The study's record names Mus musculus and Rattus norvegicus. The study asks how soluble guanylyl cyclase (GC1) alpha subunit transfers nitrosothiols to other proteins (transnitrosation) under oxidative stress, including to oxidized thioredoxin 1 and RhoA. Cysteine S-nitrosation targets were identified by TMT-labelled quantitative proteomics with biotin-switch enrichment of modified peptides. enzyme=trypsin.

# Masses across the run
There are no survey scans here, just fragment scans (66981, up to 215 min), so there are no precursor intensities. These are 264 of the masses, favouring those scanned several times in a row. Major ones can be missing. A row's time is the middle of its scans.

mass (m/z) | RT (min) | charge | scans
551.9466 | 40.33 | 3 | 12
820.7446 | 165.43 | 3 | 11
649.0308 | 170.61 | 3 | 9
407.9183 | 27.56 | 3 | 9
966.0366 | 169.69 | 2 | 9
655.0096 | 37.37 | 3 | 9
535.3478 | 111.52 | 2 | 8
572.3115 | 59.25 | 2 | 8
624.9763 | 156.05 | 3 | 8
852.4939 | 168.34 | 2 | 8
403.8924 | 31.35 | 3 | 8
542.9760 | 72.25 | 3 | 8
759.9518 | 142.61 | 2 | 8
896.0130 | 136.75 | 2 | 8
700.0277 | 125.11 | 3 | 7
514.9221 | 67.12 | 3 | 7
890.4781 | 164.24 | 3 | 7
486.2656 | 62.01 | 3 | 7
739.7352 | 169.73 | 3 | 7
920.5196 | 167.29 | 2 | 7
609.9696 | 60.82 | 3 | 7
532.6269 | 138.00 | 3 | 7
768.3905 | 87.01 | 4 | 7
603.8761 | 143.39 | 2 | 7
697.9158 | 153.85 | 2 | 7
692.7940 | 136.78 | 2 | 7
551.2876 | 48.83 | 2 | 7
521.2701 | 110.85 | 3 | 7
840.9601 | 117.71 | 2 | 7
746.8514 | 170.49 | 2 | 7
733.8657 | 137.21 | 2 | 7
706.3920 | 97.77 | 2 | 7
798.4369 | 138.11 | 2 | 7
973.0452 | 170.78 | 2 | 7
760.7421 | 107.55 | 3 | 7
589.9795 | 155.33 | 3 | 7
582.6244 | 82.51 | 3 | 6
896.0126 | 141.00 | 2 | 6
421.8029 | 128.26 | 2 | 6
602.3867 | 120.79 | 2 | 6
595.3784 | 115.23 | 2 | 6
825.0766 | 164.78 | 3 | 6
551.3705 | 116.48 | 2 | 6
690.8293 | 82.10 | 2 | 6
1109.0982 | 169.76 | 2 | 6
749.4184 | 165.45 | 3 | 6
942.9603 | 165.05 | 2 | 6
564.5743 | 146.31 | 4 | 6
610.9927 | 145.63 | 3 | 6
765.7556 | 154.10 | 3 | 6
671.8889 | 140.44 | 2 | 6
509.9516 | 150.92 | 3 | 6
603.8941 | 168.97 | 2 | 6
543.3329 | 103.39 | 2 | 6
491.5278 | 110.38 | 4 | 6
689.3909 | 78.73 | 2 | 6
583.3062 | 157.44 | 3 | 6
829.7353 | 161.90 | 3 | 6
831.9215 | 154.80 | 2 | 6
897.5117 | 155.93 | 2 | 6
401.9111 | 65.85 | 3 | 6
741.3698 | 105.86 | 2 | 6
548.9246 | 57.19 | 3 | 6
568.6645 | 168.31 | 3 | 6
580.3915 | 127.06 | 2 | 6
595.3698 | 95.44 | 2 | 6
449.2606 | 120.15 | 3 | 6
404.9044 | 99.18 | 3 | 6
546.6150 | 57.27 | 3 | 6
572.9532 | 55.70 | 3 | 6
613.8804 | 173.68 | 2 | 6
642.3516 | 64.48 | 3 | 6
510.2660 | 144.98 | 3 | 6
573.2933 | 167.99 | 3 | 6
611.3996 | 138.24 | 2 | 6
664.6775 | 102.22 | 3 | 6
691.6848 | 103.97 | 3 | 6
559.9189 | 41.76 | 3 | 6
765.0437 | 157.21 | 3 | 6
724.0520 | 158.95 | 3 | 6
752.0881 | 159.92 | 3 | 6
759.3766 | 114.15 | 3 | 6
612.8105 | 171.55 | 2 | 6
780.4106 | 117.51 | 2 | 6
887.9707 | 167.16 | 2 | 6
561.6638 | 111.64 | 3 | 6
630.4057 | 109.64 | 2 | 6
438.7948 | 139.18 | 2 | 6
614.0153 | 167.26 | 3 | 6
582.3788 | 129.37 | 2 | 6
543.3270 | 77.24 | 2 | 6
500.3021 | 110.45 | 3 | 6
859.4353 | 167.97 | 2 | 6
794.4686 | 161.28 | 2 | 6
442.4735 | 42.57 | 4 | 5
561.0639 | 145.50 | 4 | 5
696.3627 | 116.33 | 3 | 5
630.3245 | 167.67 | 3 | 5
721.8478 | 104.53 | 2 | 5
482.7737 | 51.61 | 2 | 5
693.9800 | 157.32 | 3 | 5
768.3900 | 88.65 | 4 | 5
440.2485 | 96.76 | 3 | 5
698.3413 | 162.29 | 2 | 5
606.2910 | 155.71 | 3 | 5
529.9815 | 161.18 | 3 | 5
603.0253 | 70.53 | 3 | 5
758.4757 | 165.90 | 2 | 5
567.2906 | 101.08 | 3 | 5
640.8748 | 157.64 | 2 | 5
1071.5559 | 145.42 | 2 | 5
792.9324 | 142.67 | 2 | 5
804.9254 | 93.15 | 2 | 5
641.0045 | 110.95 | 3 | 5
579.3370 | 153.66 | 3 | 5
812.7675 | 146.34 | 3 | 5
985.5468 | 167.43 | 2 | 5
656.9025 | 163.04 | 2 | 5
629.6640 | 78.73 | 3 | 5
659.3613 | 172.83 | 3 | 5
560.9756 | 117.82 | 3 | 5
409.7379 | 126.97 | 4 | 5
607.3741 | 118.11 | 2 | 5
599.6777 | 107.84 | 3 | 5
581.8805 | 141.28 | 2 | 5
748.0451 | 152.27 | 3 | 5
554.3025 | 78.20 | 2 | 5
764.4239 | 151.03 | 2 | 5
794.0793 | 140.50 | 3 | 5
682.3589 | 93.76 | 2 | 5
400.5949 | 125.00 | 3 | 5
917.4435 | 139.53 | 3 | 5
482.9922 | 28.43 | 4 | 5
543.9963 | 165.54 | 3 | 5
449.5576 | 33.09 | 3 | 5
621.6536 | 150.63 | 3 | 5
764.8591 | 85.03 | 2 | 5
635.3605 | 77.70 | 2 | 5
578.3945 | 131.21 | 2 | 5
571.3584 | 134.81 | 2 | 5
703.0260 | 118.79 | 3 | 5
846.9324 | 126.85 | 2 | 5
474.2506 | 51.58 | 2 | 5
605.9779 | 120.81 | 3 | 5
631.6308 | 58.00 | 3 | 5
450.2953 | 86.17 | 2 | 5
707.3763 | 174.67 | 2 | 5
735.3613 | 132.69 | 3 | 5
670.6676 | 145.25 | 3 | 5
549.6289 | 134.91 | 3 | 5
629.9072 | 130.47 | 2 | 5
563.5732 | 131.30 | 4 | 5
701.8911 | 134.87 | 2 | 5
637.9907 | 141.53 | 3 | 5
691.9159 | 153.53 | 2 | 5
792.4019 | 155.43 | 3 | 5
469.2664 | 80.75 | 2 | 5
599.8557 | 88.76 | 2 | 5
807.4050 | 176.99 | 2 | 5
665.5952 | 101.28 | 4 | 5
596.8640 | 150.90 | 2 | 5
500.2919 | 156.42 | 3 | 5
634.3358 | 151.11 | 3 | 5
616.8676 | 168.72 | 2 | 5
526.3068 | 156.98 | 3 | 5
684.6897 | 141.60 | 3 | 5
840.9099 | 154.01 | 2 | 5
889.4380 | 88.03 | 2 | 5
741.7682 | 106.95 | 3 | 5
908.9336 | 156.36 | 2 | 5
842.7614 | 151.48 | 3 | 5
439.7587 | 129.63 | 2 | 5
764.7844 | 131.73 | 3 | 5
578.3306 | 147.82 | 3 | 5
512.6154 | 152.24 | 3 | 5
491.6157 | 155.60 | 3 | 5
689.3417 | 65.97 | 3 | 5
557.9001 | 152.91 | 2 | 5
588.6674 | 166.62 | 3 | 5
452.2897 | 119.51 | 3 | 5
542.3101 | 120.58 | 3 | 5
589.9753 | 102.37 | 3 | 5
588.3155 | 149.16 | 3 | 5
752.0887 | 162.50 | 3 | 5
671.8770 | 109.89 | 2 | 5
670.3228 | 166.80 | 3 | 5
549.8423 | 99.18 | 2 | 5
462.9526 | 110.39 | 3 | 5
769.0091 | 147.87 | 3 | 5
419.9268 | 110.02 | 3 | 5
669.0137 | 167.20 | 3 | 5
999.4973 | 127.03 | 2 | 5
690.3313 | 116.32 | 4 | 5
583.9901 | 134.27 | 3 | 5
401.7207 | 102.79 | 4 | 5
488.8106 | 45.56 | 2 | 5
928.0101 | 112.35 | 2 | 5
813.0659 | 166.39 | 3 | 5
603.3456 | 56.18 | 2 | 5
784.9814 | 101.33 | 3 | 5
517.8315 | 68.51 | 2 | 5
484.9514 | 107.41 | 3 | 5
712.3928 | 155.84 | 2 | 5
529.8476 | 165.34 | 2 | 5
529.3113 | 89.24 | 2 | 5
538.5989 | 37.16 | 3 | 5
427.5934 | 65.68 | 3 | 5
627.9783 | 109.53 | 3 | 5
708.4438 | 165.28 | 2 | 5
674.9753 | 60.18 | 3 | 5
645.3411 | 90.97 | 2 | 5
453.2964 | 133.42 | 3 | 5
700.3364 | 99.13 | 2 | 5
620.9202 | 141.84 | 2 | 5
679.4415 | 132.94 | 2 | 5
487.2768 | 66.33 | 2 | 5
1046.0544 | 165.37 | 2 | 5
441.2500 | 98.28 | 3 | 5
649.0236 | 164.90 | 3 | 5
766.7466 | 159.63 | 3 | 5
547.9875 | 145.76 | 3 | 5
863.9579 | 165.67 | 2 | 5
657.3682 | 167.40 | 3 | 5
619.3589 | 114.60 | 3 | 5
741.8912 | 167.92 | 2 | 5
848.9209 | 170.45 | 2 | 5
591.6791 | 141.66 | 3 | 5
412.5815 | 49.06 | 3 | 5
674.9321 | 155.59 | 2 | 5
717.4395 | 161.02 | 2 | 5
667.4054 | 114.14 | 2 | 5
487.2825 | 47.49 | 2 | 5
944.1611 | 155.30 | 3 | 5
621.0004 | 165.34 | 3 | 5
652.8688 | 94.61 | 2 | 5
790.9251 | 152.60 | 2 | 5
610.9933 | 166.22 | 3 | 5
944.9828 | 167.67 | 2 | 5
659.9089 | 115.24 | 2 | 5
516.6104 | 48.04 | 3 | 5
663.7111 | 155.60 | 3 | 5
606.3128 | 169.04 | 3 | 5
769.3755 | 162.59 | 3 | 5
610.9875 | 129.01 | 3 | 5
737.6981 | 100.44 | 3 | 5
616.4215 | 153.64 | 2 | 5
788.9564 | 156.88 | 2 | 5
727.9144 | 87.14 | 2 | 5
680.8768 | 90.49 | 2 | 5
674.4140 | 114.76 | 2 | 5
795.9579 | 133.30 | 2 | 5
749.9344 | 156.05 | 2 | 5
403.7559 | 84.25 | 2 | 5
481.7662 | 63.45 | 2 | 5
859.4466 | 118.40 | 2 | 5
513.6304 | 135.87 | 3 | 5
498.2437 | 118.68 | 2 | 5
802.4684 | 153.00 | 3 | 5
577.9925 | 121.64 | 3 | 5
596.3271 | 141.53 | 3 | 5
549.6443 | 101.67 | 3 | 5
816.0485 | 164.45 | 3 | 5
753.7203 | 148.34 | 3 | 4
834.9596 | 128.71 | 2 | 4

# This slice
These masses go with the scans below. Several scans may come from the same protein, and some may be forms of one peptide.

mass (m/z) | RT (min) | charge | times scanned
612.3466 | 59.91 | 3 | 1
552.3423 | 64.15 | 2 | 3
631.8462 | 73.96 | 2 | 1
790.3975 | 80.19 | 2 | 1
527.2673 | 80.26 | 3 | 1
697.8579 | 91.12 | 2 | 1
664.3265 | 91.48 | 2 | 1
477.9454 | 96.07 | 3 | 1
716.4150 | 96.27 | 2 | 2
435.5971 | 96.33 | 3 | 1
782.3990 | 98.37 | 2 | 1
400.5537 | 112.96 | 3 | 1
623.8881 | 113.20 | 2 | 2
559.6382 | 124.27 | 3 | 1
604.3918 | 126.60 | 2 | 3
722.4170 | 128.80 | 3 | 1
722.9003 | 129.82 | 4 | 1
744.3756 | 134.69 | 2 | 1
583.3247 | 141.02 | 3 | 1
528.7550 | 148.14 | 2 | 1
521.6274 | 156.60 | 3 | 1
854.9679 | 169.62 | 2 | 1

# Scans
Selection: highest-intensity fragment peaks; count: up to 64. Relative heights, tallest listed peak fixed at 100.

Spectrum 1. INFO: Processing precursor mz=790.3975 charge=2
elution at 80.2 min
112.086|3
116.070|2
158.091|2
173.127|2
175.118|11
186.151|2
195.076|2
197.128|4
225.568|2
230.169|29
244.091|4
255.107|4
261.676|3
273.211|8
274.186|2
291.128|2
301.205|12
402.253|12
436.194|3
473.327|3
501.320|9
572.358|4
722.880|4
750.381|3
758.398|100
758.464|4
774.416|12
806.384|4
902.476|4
Ion assignments: 175.118 y(1)+, 436.194 y(3)+, 806.384 y(6)+, 301.205 b(1)+, 402.253 b(2)+, 501.320 b(3)+, 572.358 b(4)+, 774.416 b(6)+, 902.476 b(7)+, 158.091 y(1)-NH3+, 273.211 a(1)+, 473.327 a(3)+, 758.398 prec-CH4SO++, 112.086 imm. R-NH3, 230.169 cleaved tag
Ranking:
1) [+229.1629]-ATVASDQIEM[+15.9949]NR - 0.99

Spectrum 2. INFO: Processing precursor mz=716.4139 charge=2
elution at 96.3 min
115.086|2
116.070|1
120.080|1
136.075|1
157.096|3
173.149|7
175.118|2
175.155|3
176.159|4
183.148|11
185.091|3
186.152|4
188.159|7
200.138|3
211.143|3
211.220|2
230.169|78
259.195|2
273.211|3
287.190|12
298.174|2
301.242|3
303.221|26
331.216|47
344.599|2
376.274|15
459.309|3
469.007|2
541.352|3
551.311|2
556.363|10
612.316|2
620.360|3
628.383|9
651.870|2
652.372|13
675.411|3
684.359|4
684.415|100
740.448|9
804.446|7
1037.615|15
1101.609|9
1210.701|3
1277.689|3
Ion assignments: 376.274 y(1)+, 620.360 y(3)+, 804.446 y(5)+, 1101.609 y(8)+, 551.311 y(8)++, 331.216 b(1)+, 541.352 b(3)+, 628.383 b(4)+, 459.309 y(2)-CH4SO+, 556.363 y(3)-CH4SO+, 740.448 y(5)-CH4SO+, 1037.615 y(8)-CH4SO+, 303.221 a(1)+, 684.415 prec-CH4SO++, 298.174 int PLS, 230.169 cleaved tag
Ranking:
1) [+229.1629]-TPLSPSPM[+15.9949]K[+229.1629] - 0.98

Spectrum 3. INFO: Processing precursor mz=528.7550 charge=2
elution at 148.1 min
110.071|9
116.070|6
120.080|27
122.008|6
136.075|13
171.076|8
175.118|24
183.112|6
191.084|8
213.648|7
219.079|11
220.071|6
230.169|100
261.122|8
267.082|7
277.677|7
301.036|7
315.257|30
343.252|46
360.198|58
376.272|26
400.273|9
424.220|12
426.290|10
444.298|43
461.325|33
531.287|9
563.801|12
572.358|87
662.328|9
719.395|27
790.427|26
Ion assignments: 267.082 y(2)+, 343.252 b(1)+, 444.298 b(2)+, 572.358 b(3)+, 719.395 b(4)+, 790.427 b(5)+, 426.290 b(2)-H2O+, 315.257 a(1)+, 230.169 cleaved tag
Ranking:
1) [+229.1629]-LTQM[+15.9949]AC[+45.9877]V - 0.99

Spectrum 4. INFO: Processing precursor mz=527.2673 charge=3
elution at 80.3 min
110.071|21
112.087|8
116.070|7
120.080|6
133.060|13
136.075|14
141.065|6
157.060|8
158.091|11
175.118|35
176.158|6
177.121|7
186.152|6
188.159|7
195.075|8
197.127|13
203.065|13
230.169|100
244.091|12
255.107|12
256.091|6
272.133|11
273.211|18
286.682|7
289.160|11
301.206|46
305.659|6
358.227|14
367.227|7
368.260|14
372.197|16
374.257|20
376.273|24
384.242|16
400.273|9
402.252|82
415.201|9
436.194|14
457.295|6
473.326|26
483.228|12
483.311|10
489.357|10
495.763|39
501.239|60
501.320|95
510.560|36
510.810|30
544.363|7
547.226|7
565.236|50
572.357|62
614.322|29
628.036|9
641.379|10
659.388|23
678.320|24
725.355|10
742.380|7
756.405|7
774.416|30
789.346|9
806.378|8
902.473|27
The same neutral mass as scan 1, in a different charge state and at about the same time. Recurring here: that scan's b(2)+, b(3)+, b(4)+, b(6)+, b(7)+, y(1)+, y(3)+ and y(6)+.
Ion assignments: 175.118 y(1)+, 289.160 y(2)+, 436.194 y(3)+, 565.236 y(4)+, 678.320 y(5)+, 806.378 y(6)+, 301.206 b(1)+, 402.252 b(2)+, 501.320 b(3)+, 572.357 b(4)+, 659.388 b(5)+, 774.416 b(6)+, 902.473 b(7)+, 158.091 y(1)-NH3+, 272.133 y(2)-NH3+, 372.197 y(3)-CH4SO+, 501.239 y(4)-CH4SO+, 547.226 y(4)-H2O+, 614.322 y(5)-CH4SO+, 742.380 y(6)-CH4SO+, 789.346 y(6)-NH3+, 384.242 b(2)-H2O+, 483.311 b(3)-H2O+, 641.379 b(5)-H2O+, 756.405 b(6)-H2O+, 273.211 a(1)+, 374.257 a(2)+, 473.326 a(3)+, 544.363 a(4)+, 203.065 int SD, 244.091 int DQ, 112.087 imm. R-NH3, 230.169 cleaved tag
Ranking:
1) [+229.1629]-ATVASDQIEM[+15.9949]NR - 0.99

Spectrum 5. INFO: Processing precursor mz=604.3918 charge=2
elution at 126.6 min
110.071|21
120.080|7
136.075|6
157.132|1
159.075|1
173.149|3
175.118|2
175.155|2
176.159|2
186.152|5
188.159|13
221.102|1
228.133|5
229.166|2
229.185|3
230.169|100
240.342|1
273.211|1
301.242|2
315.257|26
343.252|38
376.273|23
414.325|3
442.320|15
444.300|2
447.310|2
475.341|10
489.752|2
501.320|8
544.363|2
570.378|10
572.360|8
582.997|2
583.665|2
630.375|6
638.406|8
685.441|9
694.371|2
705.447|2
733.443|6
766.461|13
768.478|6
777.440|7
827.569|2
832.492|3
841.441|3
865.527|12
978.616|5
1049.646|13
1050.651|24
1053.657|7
Ion assignments: -
Ranking: no confident match

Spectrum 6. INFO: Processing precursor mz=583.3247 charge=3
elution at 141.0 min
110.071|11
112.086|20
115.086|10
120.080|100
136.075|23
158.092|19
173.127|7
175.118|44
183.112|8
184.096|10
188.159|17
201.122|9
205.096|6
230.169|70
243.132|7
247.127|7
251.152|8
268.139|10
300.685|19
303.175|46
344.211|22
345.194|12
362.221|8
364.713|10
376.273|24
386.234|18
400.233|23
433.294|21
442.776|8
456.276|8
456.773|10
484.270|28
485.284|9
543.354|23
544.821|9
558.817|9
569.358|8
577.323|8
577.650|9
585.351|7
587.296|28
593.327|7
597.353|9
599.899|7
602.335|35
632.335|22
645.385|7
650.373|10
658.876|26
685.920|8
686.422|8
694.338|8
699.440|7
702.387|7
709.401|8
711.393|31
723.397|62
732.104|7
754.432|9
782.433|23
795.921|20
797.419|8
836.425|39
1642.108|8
Ion assignments: 175.118 y(1)+, 303.175 y(2)+, 632.335 y(5)+, 836.425 y(7)+, 702.387 y(12)++, 345.194 b(1)+, 251.152 b(2)++, 364.713 b(4)++, 400.233 b(5)++, 456.773 b(6)++, 485.284 b(7)++, 558.817 b(8)++, 602.335 b(9)++, 658.876 b(10)++, 723.397 b(11)++, 158.092 y(1)-NH3+, 484.270 b(2)-NH3+, 597.353 b(3)-NH3+, 711.393 b(4)-NH3+, 782.433 b(5)-NH3+, 593.327 b(9)-H2O++, 577.323 prec-H2O+++, 577.650 prec-NH3+++, 173.127 int SL-CO, 183.112 int SL-H2O, 201.122 int SL, 205.096 int GF, 243.132 int LE, 112.086 imm. R-NH3, 120.080 imm. F, 230.169 cleaved tag
Ranking:
1) [+229.1629]-DRLNALGFSLEQR - 0.99

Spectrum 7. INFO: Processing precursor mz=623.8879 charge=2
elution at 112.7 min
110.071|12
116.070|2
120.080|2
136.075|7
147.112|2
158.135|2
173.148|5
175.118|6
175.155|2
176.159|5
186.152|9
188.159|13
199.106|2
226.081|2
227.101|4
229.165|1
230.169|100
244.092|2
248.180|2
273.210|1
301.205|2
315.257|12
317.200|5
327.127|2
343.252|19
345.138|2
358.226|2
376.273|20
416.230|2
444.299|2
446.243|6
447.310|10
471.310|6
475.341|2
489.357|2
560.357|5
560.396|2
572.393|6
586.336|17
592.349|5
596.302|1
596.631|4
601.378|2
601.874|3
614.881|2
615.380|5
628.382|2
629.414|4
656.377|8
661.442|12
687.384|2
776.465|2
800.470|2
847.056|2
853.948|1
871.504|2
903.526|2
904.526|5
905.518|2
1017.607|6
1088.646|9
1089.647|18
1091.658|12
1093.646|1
Ion assignments: 376.273 y(1)+, 447.310 y(2)+, 560.396 y(3)+, 661.442 y(4)+, 776.465 y(5)+, 904.526 y(6)+, 343.252 b(1)+, 471.310 b(2)+, 586.336 b(3)+, 687.384 b(4)+, 800.470 b(5)+, 871.504 b(6)+, 315.257 a(1)+, 614.881 prec-H2O++, 615.380 prec-NH3++, 327.127 int QDT-H2O, 345.138 int QDT, 230.169 cleaved tag
Ranking:
1) [+229.1629]-LQDTIAK[+229.1629] - 0.99

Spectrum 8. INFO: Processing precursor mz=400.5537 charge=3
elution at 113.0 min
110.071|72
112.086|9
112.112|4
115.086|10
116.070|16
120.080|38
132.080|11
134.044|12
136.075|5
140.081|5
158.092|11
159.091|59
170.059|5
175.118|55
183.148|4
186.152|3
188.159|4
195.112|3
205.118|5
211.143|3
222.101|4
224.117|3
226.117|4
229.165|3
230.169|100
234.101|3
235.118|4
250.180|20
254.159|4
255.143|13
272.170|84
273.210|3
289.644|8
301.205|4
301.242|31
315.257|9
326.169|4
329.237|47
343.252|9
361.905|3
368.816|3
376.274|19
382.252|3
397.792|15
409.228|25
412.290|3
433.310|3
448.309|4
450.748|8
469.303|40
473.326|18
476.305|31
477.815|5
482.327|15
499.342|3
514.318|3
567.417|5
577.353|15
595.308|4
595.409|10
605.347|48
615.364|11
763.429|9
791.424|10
Ion assignments: 175.118 y(1)+, 272.170 y(2)+, 409.228 y(3)+, 205.118 y(3)++, 595.308 y(4)+, 329.237 b(1)+, 476.305 b(2)+, 605.347 b(3)+, 791.424 b(4)+, 158.092 y(1)-NH3+, 254.159 y(2)-H2O+, 255.143 y(2)-NH3+, 289.644 y(4)-NH3++, 301.242 a(1)+, 448.309 a(2)+, 577.353 a(3)+, 763.429 a(4)+, 235.118 int HP, 110.071 imm. H, 112.086 imm. R-NH3, 120.080 imm. F, 159.091 imm. W, 230.169 cleaved tag
Ranking:
1) [+229.1629]-VFEWHPR - 0.99

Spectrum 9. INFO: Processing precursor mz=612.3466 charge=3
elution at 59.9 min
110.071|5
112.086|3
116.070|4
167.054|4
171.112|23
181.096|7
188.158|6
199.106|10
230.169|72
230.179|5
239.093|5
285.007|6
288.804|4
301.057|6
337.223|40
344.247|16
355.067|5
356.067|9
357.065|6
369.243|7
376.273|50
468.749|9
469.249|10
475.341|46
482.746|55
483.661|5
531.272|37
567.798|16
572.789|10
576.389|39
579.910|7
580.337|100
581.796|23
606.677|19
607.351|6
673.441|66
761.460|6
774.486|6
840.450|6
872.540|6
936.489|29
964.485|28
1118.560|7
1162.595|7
Ion assignments: 376.273 y(1)+, 475.341 y(2)+, 576.389 y(3)+, 673.441 y(4)+, 337.223 y(4)++, 774.486 y(5)+, 964.485 b(7)+, 482.746 b(7)++, 531.272 b(8)++, 581.796 b(9)++, 572.789 b(9)-H2O++, 936.489 a(7)+, 171.112 int PT-CO, 181.096 int PT-H2O, 199.106 int PT, 112.086 imm. R-NH3, 230.169 cleaved tag
Ranking:
1) [+229.1629]-RSSTSSEPTPTVK[+229.1629] - 0.99

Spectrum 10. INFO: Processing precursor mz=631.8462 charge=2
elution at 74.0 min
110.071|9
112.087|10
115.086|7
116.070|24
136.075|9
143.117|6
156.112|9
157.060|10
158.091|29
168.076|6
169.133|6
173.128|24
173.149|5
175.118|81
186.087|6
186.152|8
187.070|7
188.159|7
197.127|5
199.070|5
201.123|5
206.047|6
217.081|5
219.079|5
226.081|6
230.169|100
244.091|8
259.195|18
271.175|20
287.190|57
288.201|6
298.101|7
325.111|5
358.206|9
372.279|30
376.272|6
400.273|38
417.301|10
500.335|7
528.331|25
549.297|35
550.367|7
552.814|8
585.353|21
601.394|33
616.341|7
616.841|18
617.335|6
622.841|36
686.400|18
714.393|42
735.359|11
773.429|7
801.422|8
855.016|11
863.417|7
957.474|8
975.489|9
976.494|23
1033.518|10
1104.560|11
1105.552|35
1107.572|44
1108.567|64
Ion assignments: 175.118 y(1)+, 288.201 y(2)+, 549.297 y(5)+, 735.359 y(7)+, 863.417 y(8)+, 976.494 y(9)+, 287.190 b(1)+, 400.273 b(2)+, 528.331 b(3)+, 585.353 b(4)+, 714.393 b(5)+, 801.422 b(6)+, 975.489 b(8)+, 158.091 y(1)-NH3+, 271.175 y(2)-NH3+, 358.206 y(3)-NH3+, 957.474 b(8)-H2O+, 259.195 a(1)+, 372.279 a(2)+, 500.335 a(3)+, 686.400 a(5)+, 773.429 a(6)+, 622.841 prec-H2O++, 173.128 int SL-CO, 186.087 int QG, 187.070 int GE, 199.070 int ES-H2O, 201.123 int SL, 217.081 int ES, 112.087 imm. R-NH3, 230.169 cleaved tag
Ranking:
1) [+229.1629]-GLQGESSSLR - 0.99

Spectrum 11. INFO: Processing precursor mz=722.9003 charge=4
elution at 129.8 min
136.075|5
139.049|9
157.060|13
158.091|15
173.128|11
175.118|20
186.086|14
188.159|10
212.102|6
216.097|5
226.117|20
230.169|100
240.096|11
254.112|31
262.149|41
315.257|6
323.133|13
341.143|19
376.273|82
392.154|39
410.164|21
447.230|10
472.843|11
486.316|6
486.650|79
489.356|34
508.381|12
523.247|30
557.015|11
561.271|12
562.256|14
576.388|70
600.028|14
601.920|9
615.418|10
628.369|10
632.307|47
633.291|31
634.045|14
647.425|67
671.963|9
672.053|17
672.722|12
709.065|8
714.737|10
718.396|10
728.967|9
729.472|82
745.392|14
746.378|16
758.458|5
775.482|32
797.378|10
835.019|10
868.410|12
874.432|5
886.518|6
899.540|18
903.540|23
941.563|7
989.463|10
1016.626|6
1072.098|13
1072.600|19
Ion assignments: -
Ranking: unknown

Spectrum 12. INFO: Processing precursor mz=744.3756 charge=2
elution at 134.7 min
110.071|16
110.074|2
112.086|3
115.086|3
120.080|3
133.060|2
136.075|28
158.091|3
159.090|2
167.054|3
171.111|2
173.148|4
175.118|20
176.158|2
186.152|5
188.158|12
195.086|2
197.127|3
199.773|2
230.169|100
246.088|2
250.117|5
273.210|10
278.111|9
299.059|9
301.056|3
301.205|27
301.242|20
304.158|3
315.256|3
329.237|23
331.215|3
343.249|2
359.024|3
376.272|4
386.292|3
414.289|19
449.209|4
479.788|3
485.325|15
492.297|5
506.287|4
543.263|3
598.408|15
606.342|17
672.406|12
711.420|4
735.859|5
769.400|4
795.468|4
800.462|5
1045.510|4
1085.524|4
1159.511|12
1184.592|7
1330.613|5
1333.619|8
Ion assignments: 175.118 y(1)+, 304.158 y(2)+, 1159.511 y(9)+, 329.237 b(1)+, 492.297 b(2)+, 606.342 b(3)+, 769.400 b(4)+, 1085.524 b(7)+, 1184.592 b(8)+, 158.091 y(1)-NH3+, 301.242 a(1)+, 735.859 prec-NH3++, 112.086 imm. R-NH3, 136.075 imm. Y, 230.169 cleaved tag
Ranking:
1) [+229.1629]-VYNYMNAVER - 0.99

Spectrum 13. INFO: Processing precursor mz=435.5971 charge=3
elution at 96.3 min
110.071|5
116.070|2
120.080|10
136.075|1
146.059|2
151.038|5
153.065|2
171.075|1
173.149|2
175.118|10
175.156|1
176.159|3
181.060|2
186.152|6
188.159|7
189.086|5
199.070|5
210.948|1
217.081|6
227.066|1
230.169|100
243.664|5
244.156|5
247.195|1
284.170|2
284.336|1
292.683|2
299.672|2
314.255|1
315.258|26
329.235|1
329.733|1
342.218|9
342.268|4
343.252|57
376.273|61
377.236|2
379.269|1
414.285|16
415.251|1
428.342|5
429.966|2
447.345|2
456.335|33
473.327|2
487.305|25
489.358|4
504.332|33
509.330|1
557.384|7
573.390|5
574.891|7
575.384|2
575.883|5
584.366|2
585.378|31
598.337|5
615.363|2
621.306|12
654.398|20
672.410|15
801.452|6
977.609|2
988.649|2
Ion assignments: 376.273 y(1)+, 504.332 y(2)+, 343.252 b(1)+, 456.335 b(2)+, 585.378 b(3)+, 672.410 b(4)+, 801.452 b(5)+, 487.305 y(2)-NH3+, 244.156 y(2)-NH3++, 615.363 y(3)-H2O+, 654.398 b(4)-H2O+, 315.258 a(1)+, 428.342 a(2)+, 557.384 a(3)+, 189.086 int ES-CO, 199.070 int ES-H2O, 217.081 int ES, 230.169 cleaved tag
Ranking:
1) [+229.1629]-IIESEQK[+229.1629] - 0.98

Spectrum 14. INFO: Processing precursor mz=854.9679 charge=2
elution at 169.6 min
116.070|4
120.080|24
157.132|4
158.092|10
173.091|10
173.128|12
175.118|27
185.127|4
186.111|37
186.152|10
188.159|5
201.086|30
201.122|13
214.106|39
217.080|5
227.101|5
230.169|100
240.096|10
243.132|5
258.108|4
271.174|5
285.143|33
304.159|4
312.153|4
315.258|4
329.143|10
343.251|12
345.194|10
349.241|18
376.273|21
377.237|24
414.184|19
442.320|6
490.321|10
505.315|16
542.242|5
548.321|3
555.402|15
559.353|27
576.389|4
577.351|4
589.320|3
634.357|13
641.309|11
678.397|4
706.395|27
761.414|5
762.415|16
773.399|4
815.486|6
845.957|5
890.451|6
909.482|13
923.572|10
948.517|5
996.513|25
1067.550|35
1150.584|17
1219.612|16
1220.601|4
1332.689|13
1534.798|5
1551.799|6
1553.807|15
Ion assignments: 175.118 y(1)+, 559.353 y(5)+, 761.414 y(7)+, 890.451 y(8)+, 1219.612 y(11)+, 1332.689 y(12)+, 377.237 b(1)+, 490.321 b(2)+, 577.351 b(3)+, 706.395 b(4)+, 948.517 b(6)+, 1150.584 b(8)+, 1534.798 b(12)+, 158.092 y(1)-NH3+, 271.174 y(2)-NH3+, 349.241 a(1)+, 678.397 a(4)+, 845.957 prec-H2O++, 120.080 imm. F, 230.169 cleaved tag
Ranking:
1) [+229.1629]-FLSEIESDSLALR - 0.99

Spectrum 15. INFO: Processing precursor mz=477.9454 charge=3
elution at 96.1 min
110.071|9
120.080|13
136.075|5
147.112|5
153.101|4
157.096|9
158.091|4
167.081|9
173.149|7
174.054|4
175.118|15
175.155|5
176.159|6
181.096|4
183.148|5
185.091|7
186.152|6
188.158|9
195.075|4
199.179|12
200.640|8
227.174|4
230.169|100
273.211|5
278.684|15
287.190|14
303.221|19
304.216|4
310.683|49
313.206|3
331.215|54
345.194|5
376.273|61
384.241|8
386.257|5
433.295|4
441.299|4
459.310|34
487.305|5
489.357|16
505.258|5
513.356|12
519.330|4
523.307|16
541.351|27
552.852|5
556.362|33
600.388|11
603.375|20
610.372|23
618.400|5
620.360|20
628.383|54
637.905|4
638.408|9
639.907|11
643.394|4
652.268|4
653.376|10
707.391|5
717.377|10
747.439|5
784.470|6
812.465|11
Same neutral mass as scan 2, in a different charge state and at about the same time. Recurring here: scan 2's b(1)+, b(3)+, b(4)+, y(1)+ and y(3)+.
Ion assignments: 376.273 y(1)+, 523.307 y(2)+, 620.360 y(3)+, 310.683 y(3)++, 707.391 y(4)+, 331.215 b(1)+, 541.351 b(3)+, 628.383 b(4)+, 812.465 b(6)+, 459.310 y(2)-CH4SO+, 556.362 y(3)-CH4SO+, 278.684 y(3)-CH4SO++, 643.394 y(4)-CH4SO+, 345.194 y(4)-H2O++, 610.372 b(4)-H2O+, 303.221 a(1)+, 513.356 a(3)+, 600.388 a(4)+, 784.470 a(6)+, 157.096 int SP-CO, 167.081 int SP-H2O, 185.091 int SP, 230.169 cleaved tag
Ranking:
1) [+229.1629]-TPLSPSPM[+15.9949]K[+229.1629] - 0.99

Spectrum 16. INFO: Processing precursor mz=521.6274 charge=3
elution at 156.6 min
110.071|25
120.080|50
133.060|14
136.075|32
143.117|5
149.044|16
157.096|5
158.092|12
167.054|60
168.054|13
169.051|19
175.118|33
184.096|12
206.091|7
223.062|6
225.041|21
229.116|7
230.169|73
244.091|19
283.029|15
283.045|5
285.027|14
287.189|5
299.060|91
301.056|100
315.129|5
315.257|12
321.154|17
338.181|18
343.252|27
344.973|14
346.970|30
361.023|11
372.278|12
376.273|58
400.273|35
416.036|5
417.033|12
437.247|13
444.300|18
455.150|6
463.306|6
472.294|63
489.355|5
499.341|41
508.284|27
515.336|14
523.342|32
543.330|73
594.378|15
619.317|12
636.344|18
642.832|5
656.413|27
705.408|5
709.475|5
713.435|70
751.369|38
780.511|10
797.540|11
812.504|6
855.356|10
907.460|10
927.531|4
Ion assignments: 175.118 y(1)+, 338.181 y(2)+, 437.247 y(3)+, 508.284 y(4)+, 636.344 y(5)+, 751.369 y(6)+, 907.460 y(8)+, 343.252 b(1)+, 472.294 b(2)+, 543.330 b(3)+, 656.413 b(4)+, 713.435 b(5)+, 812.504 b(6)+, 927.531 b(7)+, 158.092 y(1)-NH3+, 321.154 y(2)-NH3+, 619.317 y(5)-NH3+, 315.257 a(1)+, 444.300 a(2)+, 515.336 a(3)+, 315.129 int DQA, 136.075 imm. Y, 230.169 cleaved tag
Ranking:
1) [+229.1629]-LEALGVDQAVYR - 0.99

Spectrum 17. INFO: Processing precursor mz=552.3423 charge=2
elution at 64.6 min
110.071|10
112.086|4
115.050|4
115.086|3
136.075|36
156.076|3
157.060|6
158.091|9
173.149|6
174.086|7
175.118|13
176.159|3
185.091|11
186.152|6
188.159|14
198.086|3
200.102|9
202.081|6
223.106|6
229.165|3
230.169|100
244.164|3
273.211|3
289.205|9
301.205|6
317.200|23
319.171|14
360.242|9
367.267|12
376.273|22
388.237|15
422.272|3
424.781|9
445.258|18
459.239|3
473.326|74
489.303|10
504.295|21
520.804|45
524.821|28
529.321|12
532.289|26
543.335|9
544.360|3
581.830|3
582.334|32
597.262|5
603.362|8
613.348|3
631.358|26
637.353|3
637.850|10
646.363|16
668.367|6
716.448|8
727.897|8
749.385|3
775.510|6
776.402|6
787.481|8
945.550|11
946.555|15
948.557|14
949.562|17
Ion assignments: 376.273 y(1)+, 473.326 y(2)+, 716.448 y(5)+, 787.481 y(6)+, 317.200 b(1)+, 388.237 b(2)+, 445.258 b(3)+, 532.289 b(4)+, 631.358 b(5)+, 613.348 b(5)-H2O+, 289.205 a(1)+, 360.242 a(2)+, 504.295 a(4)+, 603.362 a(5)+, 543.335 prec-H2O++, 230.169 cleaved tag
Ranking:
1) [+229.1629]-SAGSVPK[+229.1629] - 0.99

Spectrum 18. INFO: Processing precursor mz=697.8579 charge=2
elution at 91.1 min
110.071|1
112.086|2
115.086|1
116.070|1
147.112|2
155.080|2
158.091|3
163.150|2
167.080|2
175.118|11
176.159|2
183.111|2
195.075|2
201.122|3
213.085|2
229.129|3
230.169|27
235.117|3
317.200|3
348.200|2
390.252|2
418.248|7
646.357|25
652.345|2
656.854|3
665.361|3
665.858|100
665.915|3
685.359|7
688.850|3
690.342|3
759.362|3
Ion assignments: 175.118 y(1)+, 317.200 b(1)+, 418.248 b(2)+, 646.357 b(4)+, 158.091 y(1)-NH3+, 229.129 y(2)-NH3+, 685.359 y(6)-CH4SO+, 390.252 a(2)+, 665.858 prec-CH4SO++, 688.850 prec-H2O++, 112.086 imm. R-NH3, 230.169 cleaved tag
Ranking:
1) [+229.1629]-STLDINEM[+15.9949]AR - 0.90

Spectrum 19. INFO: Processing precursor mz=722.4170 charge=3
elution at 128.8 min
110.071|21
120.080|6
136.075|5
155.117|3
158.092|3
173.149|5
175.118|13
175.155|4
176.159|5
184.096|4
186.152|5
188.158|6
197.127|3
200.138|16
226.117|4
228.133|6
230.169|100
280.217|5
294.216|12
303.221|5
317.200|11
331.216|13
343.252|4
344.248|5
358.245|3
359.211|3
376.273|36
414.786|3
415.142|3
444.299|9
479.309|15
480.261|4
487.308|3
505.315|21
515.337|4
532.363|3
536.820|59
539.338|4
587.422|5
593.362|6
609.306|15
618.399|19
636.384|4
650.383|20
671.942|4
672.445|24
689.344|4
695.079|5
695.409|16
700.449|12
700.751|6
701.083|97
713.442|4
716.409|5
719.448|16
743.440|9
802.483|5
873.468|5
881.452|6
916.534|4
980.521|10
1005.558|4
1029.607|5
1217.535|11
Ion assignments: 376.273 y(1)+, 505.315 y(2)+, 618.399 y(3)+, 719.448 y(4)+, 980.521 y(6)+, 587.422 b(1)+, 294.216 b(1)++, 358.245 b(2)++, 414.786 b(3)++, 479.309 b(4)++, 536.820 b(5)++, 593.362 b(6)++, 650.383 b(7)++, 487.308 y(2)-H2O+, 802.483 y(5)-CH4SO+, 1029.607 y(7)-CH4SO+, 701.083 prec-CH4SO+++, 716.409 prec-H2O+++, 230.169 cleaved tag
Ranking:
1) [+229.1629]-K[+229.1629]QIEDLNM[+15.9949]TLEK[+229.1629] - 0.99

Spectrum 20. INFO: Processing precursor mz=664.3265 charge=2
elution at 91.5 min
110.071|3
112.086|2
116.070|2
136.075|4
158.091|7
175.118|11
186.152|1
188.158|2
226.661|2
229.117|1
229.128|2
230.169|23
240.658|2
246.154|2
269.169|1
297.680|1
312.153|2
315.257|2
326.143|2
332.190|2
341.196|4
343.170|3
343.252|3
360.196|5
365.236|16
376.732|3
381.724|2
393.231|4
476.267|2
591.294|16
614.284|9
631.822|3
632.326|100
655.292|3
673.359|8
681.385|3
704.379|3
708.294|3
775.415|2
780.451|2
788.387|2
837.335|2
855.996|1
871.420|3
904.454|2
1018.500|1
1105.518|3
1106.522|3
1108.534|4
Ion assignments: 175.118 y(1)+, 246.154 y(2)+, 360.196 y(3)+, 673.359 y(6)+, 788.387 y(7)+, 393.231 b(1)+, 655.292 b(3)+, 158.091 y(1)-NH3+, 229.128 y(2)-NH3+, 343.170 y(3)-NH3+, 871.420 y(8)-CH4SO+, 476.267 b(2)-CH4SO+, 591.294 b(3)-CH4SO+, 704.379 b(4)-CH4SO+, 775.415 b(5)-CH4SO+, 904.454 b(6)-CH4SO+, 1018.500 b(7)-CH4SO+, 365.236 a(1)+, 632.326 prec-CH4SO++, 112.086 imm. R-NH3, 136.075 imm. Y, 230.169 cleaved tag
Ranking:
1) [+229.1629]-YM[+15.9949]DLAENAR - 0.99

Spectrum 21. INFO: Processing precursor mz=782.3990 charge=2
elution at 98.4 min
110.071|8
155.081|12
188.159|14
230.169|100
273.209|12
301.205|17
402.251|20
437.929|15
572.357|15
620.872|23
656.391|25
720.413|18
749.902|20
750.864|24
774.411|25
Against scan 4, this peptide measures about 16.00 Da lighter. The peaks in common include that scan's b(1)+, b(2)+, b(4)+ and b(6)+.
Ion assignments: 301.205 b(1)+, 402.251 b(2)+, 572.357 b(4)+, 774.411 b(6)+, 273.209 a(1)+, 230.169 cleaved tag
Ranking:
1) [+229.1629]-ATVASDQIEMNR - 0.90

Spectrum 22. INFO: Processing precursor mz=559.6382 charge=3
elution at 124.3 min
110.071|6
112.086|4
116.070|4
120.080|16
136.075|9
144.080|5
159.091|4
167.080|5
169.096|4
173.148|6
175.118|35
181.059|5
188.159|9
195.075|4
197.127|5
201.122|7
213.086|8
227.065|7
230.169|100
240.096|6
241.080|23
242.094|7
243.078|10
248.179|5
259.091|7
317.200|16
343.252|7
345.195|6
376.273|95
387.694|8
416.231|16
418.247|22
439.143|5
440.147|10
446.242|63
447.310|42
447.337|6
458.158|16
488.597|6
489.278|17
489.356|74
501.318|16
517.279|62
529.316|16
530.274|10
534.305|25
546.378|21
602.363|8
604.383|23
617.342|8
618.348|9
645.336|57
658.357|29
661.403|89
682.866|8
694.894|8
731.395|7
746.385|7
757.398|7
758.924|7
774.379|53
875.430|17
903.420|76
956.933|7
Ion assignments: 376.273 y(1)+, 489.356 y(2)+, 604.383 y(3)+, 661.403 y(4)+, 317.200 b(1)+, 446.242 b(2)+, 517.279 b(3)+, 645.336 b(4)+, 774.379 b(5)+, 903.420 b(6)+, 418.247 a(2)+, 617.342 a(4)+, 746.385 a(5)+, 875.430 a(6)+, 241.080 int EE-H2O, 259.091 int EE, 230.169 cleaved tag
Ranking:
1) [+229.1629]-SEAQEEIGDLK[+229.1629] - 0.99

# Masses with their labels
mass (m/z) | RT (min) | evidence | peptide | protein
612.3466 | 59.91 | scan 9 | [+229.1629]-RSSTSSEPTPTVK[+229.1629] | Specc1l
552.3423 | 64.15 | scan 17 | [+229.1629]-SAGSVPK[+229.1629] | Specc1l
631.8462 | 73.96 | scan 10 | [+229.1629]-GLQGESSSLR | Hk3
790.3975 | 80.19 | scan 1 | [+229.1629]-ATVASDQIEM[+15.9949]NR | Specc1l
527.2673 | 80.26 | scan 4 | [+229.1629]-ATVASDQIEM[+15.9949]NR | Specc1l
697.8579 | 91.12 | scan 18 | [+229.1629]-STLDINEM[+15.9949]AR | Specc1l
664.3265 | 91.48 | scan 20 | [+229.1629]-YM[+15.9949]DLAENAR | Specc1l
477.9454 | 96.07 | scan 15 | [+229.1629]-TPLSPSPM[+15.9949]K[+229.1629] | Specc1l
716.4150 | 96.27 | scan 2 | [+229.1629]-TPLSPSPM[+15.9949]K[+229.1629] | Specc1l
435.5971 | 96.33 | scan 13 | [+229.1629]-IIESEQK[+229.1629] | Specc1l
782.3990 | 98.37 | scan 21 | [+229.1629]-ATVASDQIEMNR | Specc1l
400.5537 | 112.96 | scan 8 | [+229.1629]-VFEWHPR | Hk3
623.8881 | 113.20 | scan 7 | [+229.1629]-LQDTIAK[+229.1629] | Specc1l
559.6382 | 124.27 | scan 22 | [+229.1629]-SEAQEEIGDLK[+229.1629] | Specc1l
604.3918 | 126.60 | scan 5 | unlabelled | -
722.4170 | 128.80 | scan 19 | [+229.1629]-K[+229.1629]QIEDLNM[+15.9949]TLEK[+229.1629] | Specc1l
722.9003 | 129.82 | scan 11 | unlabelled | -
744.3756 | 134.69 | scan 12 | [+229.1629]-VYNYMNAVER | Specc1l
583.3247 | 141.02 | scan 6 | [+229.1629]-DRLNALGFSLEQR | Specc1l
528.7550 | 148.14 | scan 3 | [+229.1629]-LTQM[+15.9949]AC[+45.9877]V | Hk3
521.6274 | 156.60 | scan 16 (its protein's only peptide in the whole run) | [+229.1629]-LEALGVDQAVYR | Ccdc43 (rests on one peptide)
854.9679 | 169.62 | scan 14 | [+229.1629]-FLSEIESDSLALR | Hk3

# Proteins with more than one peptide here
- Scans 1, 2, 4, 6, 7, 9, 12, 13, 15, 17, 18, 19, 20, 21 and 22: 12 peptides of Cytospin-A (Specc1l, Q2KN99, Rattus norvegicus). These scans cover residues 7-13, 270-282, 496-504, 548-554, 568-579, 641-647, 661-672, 766-776, 808-817, 831-843, 866-874 and 1087-1096 of its 1118 residues.
- Scans 3, 8, 10 and 14: 4 peptides of Hexokinase-3 (Hk3, P27926, Rattus norvegicus). These scans cover residues 429-435, 511-520, 793-805 and 918-924 of its 924 residues.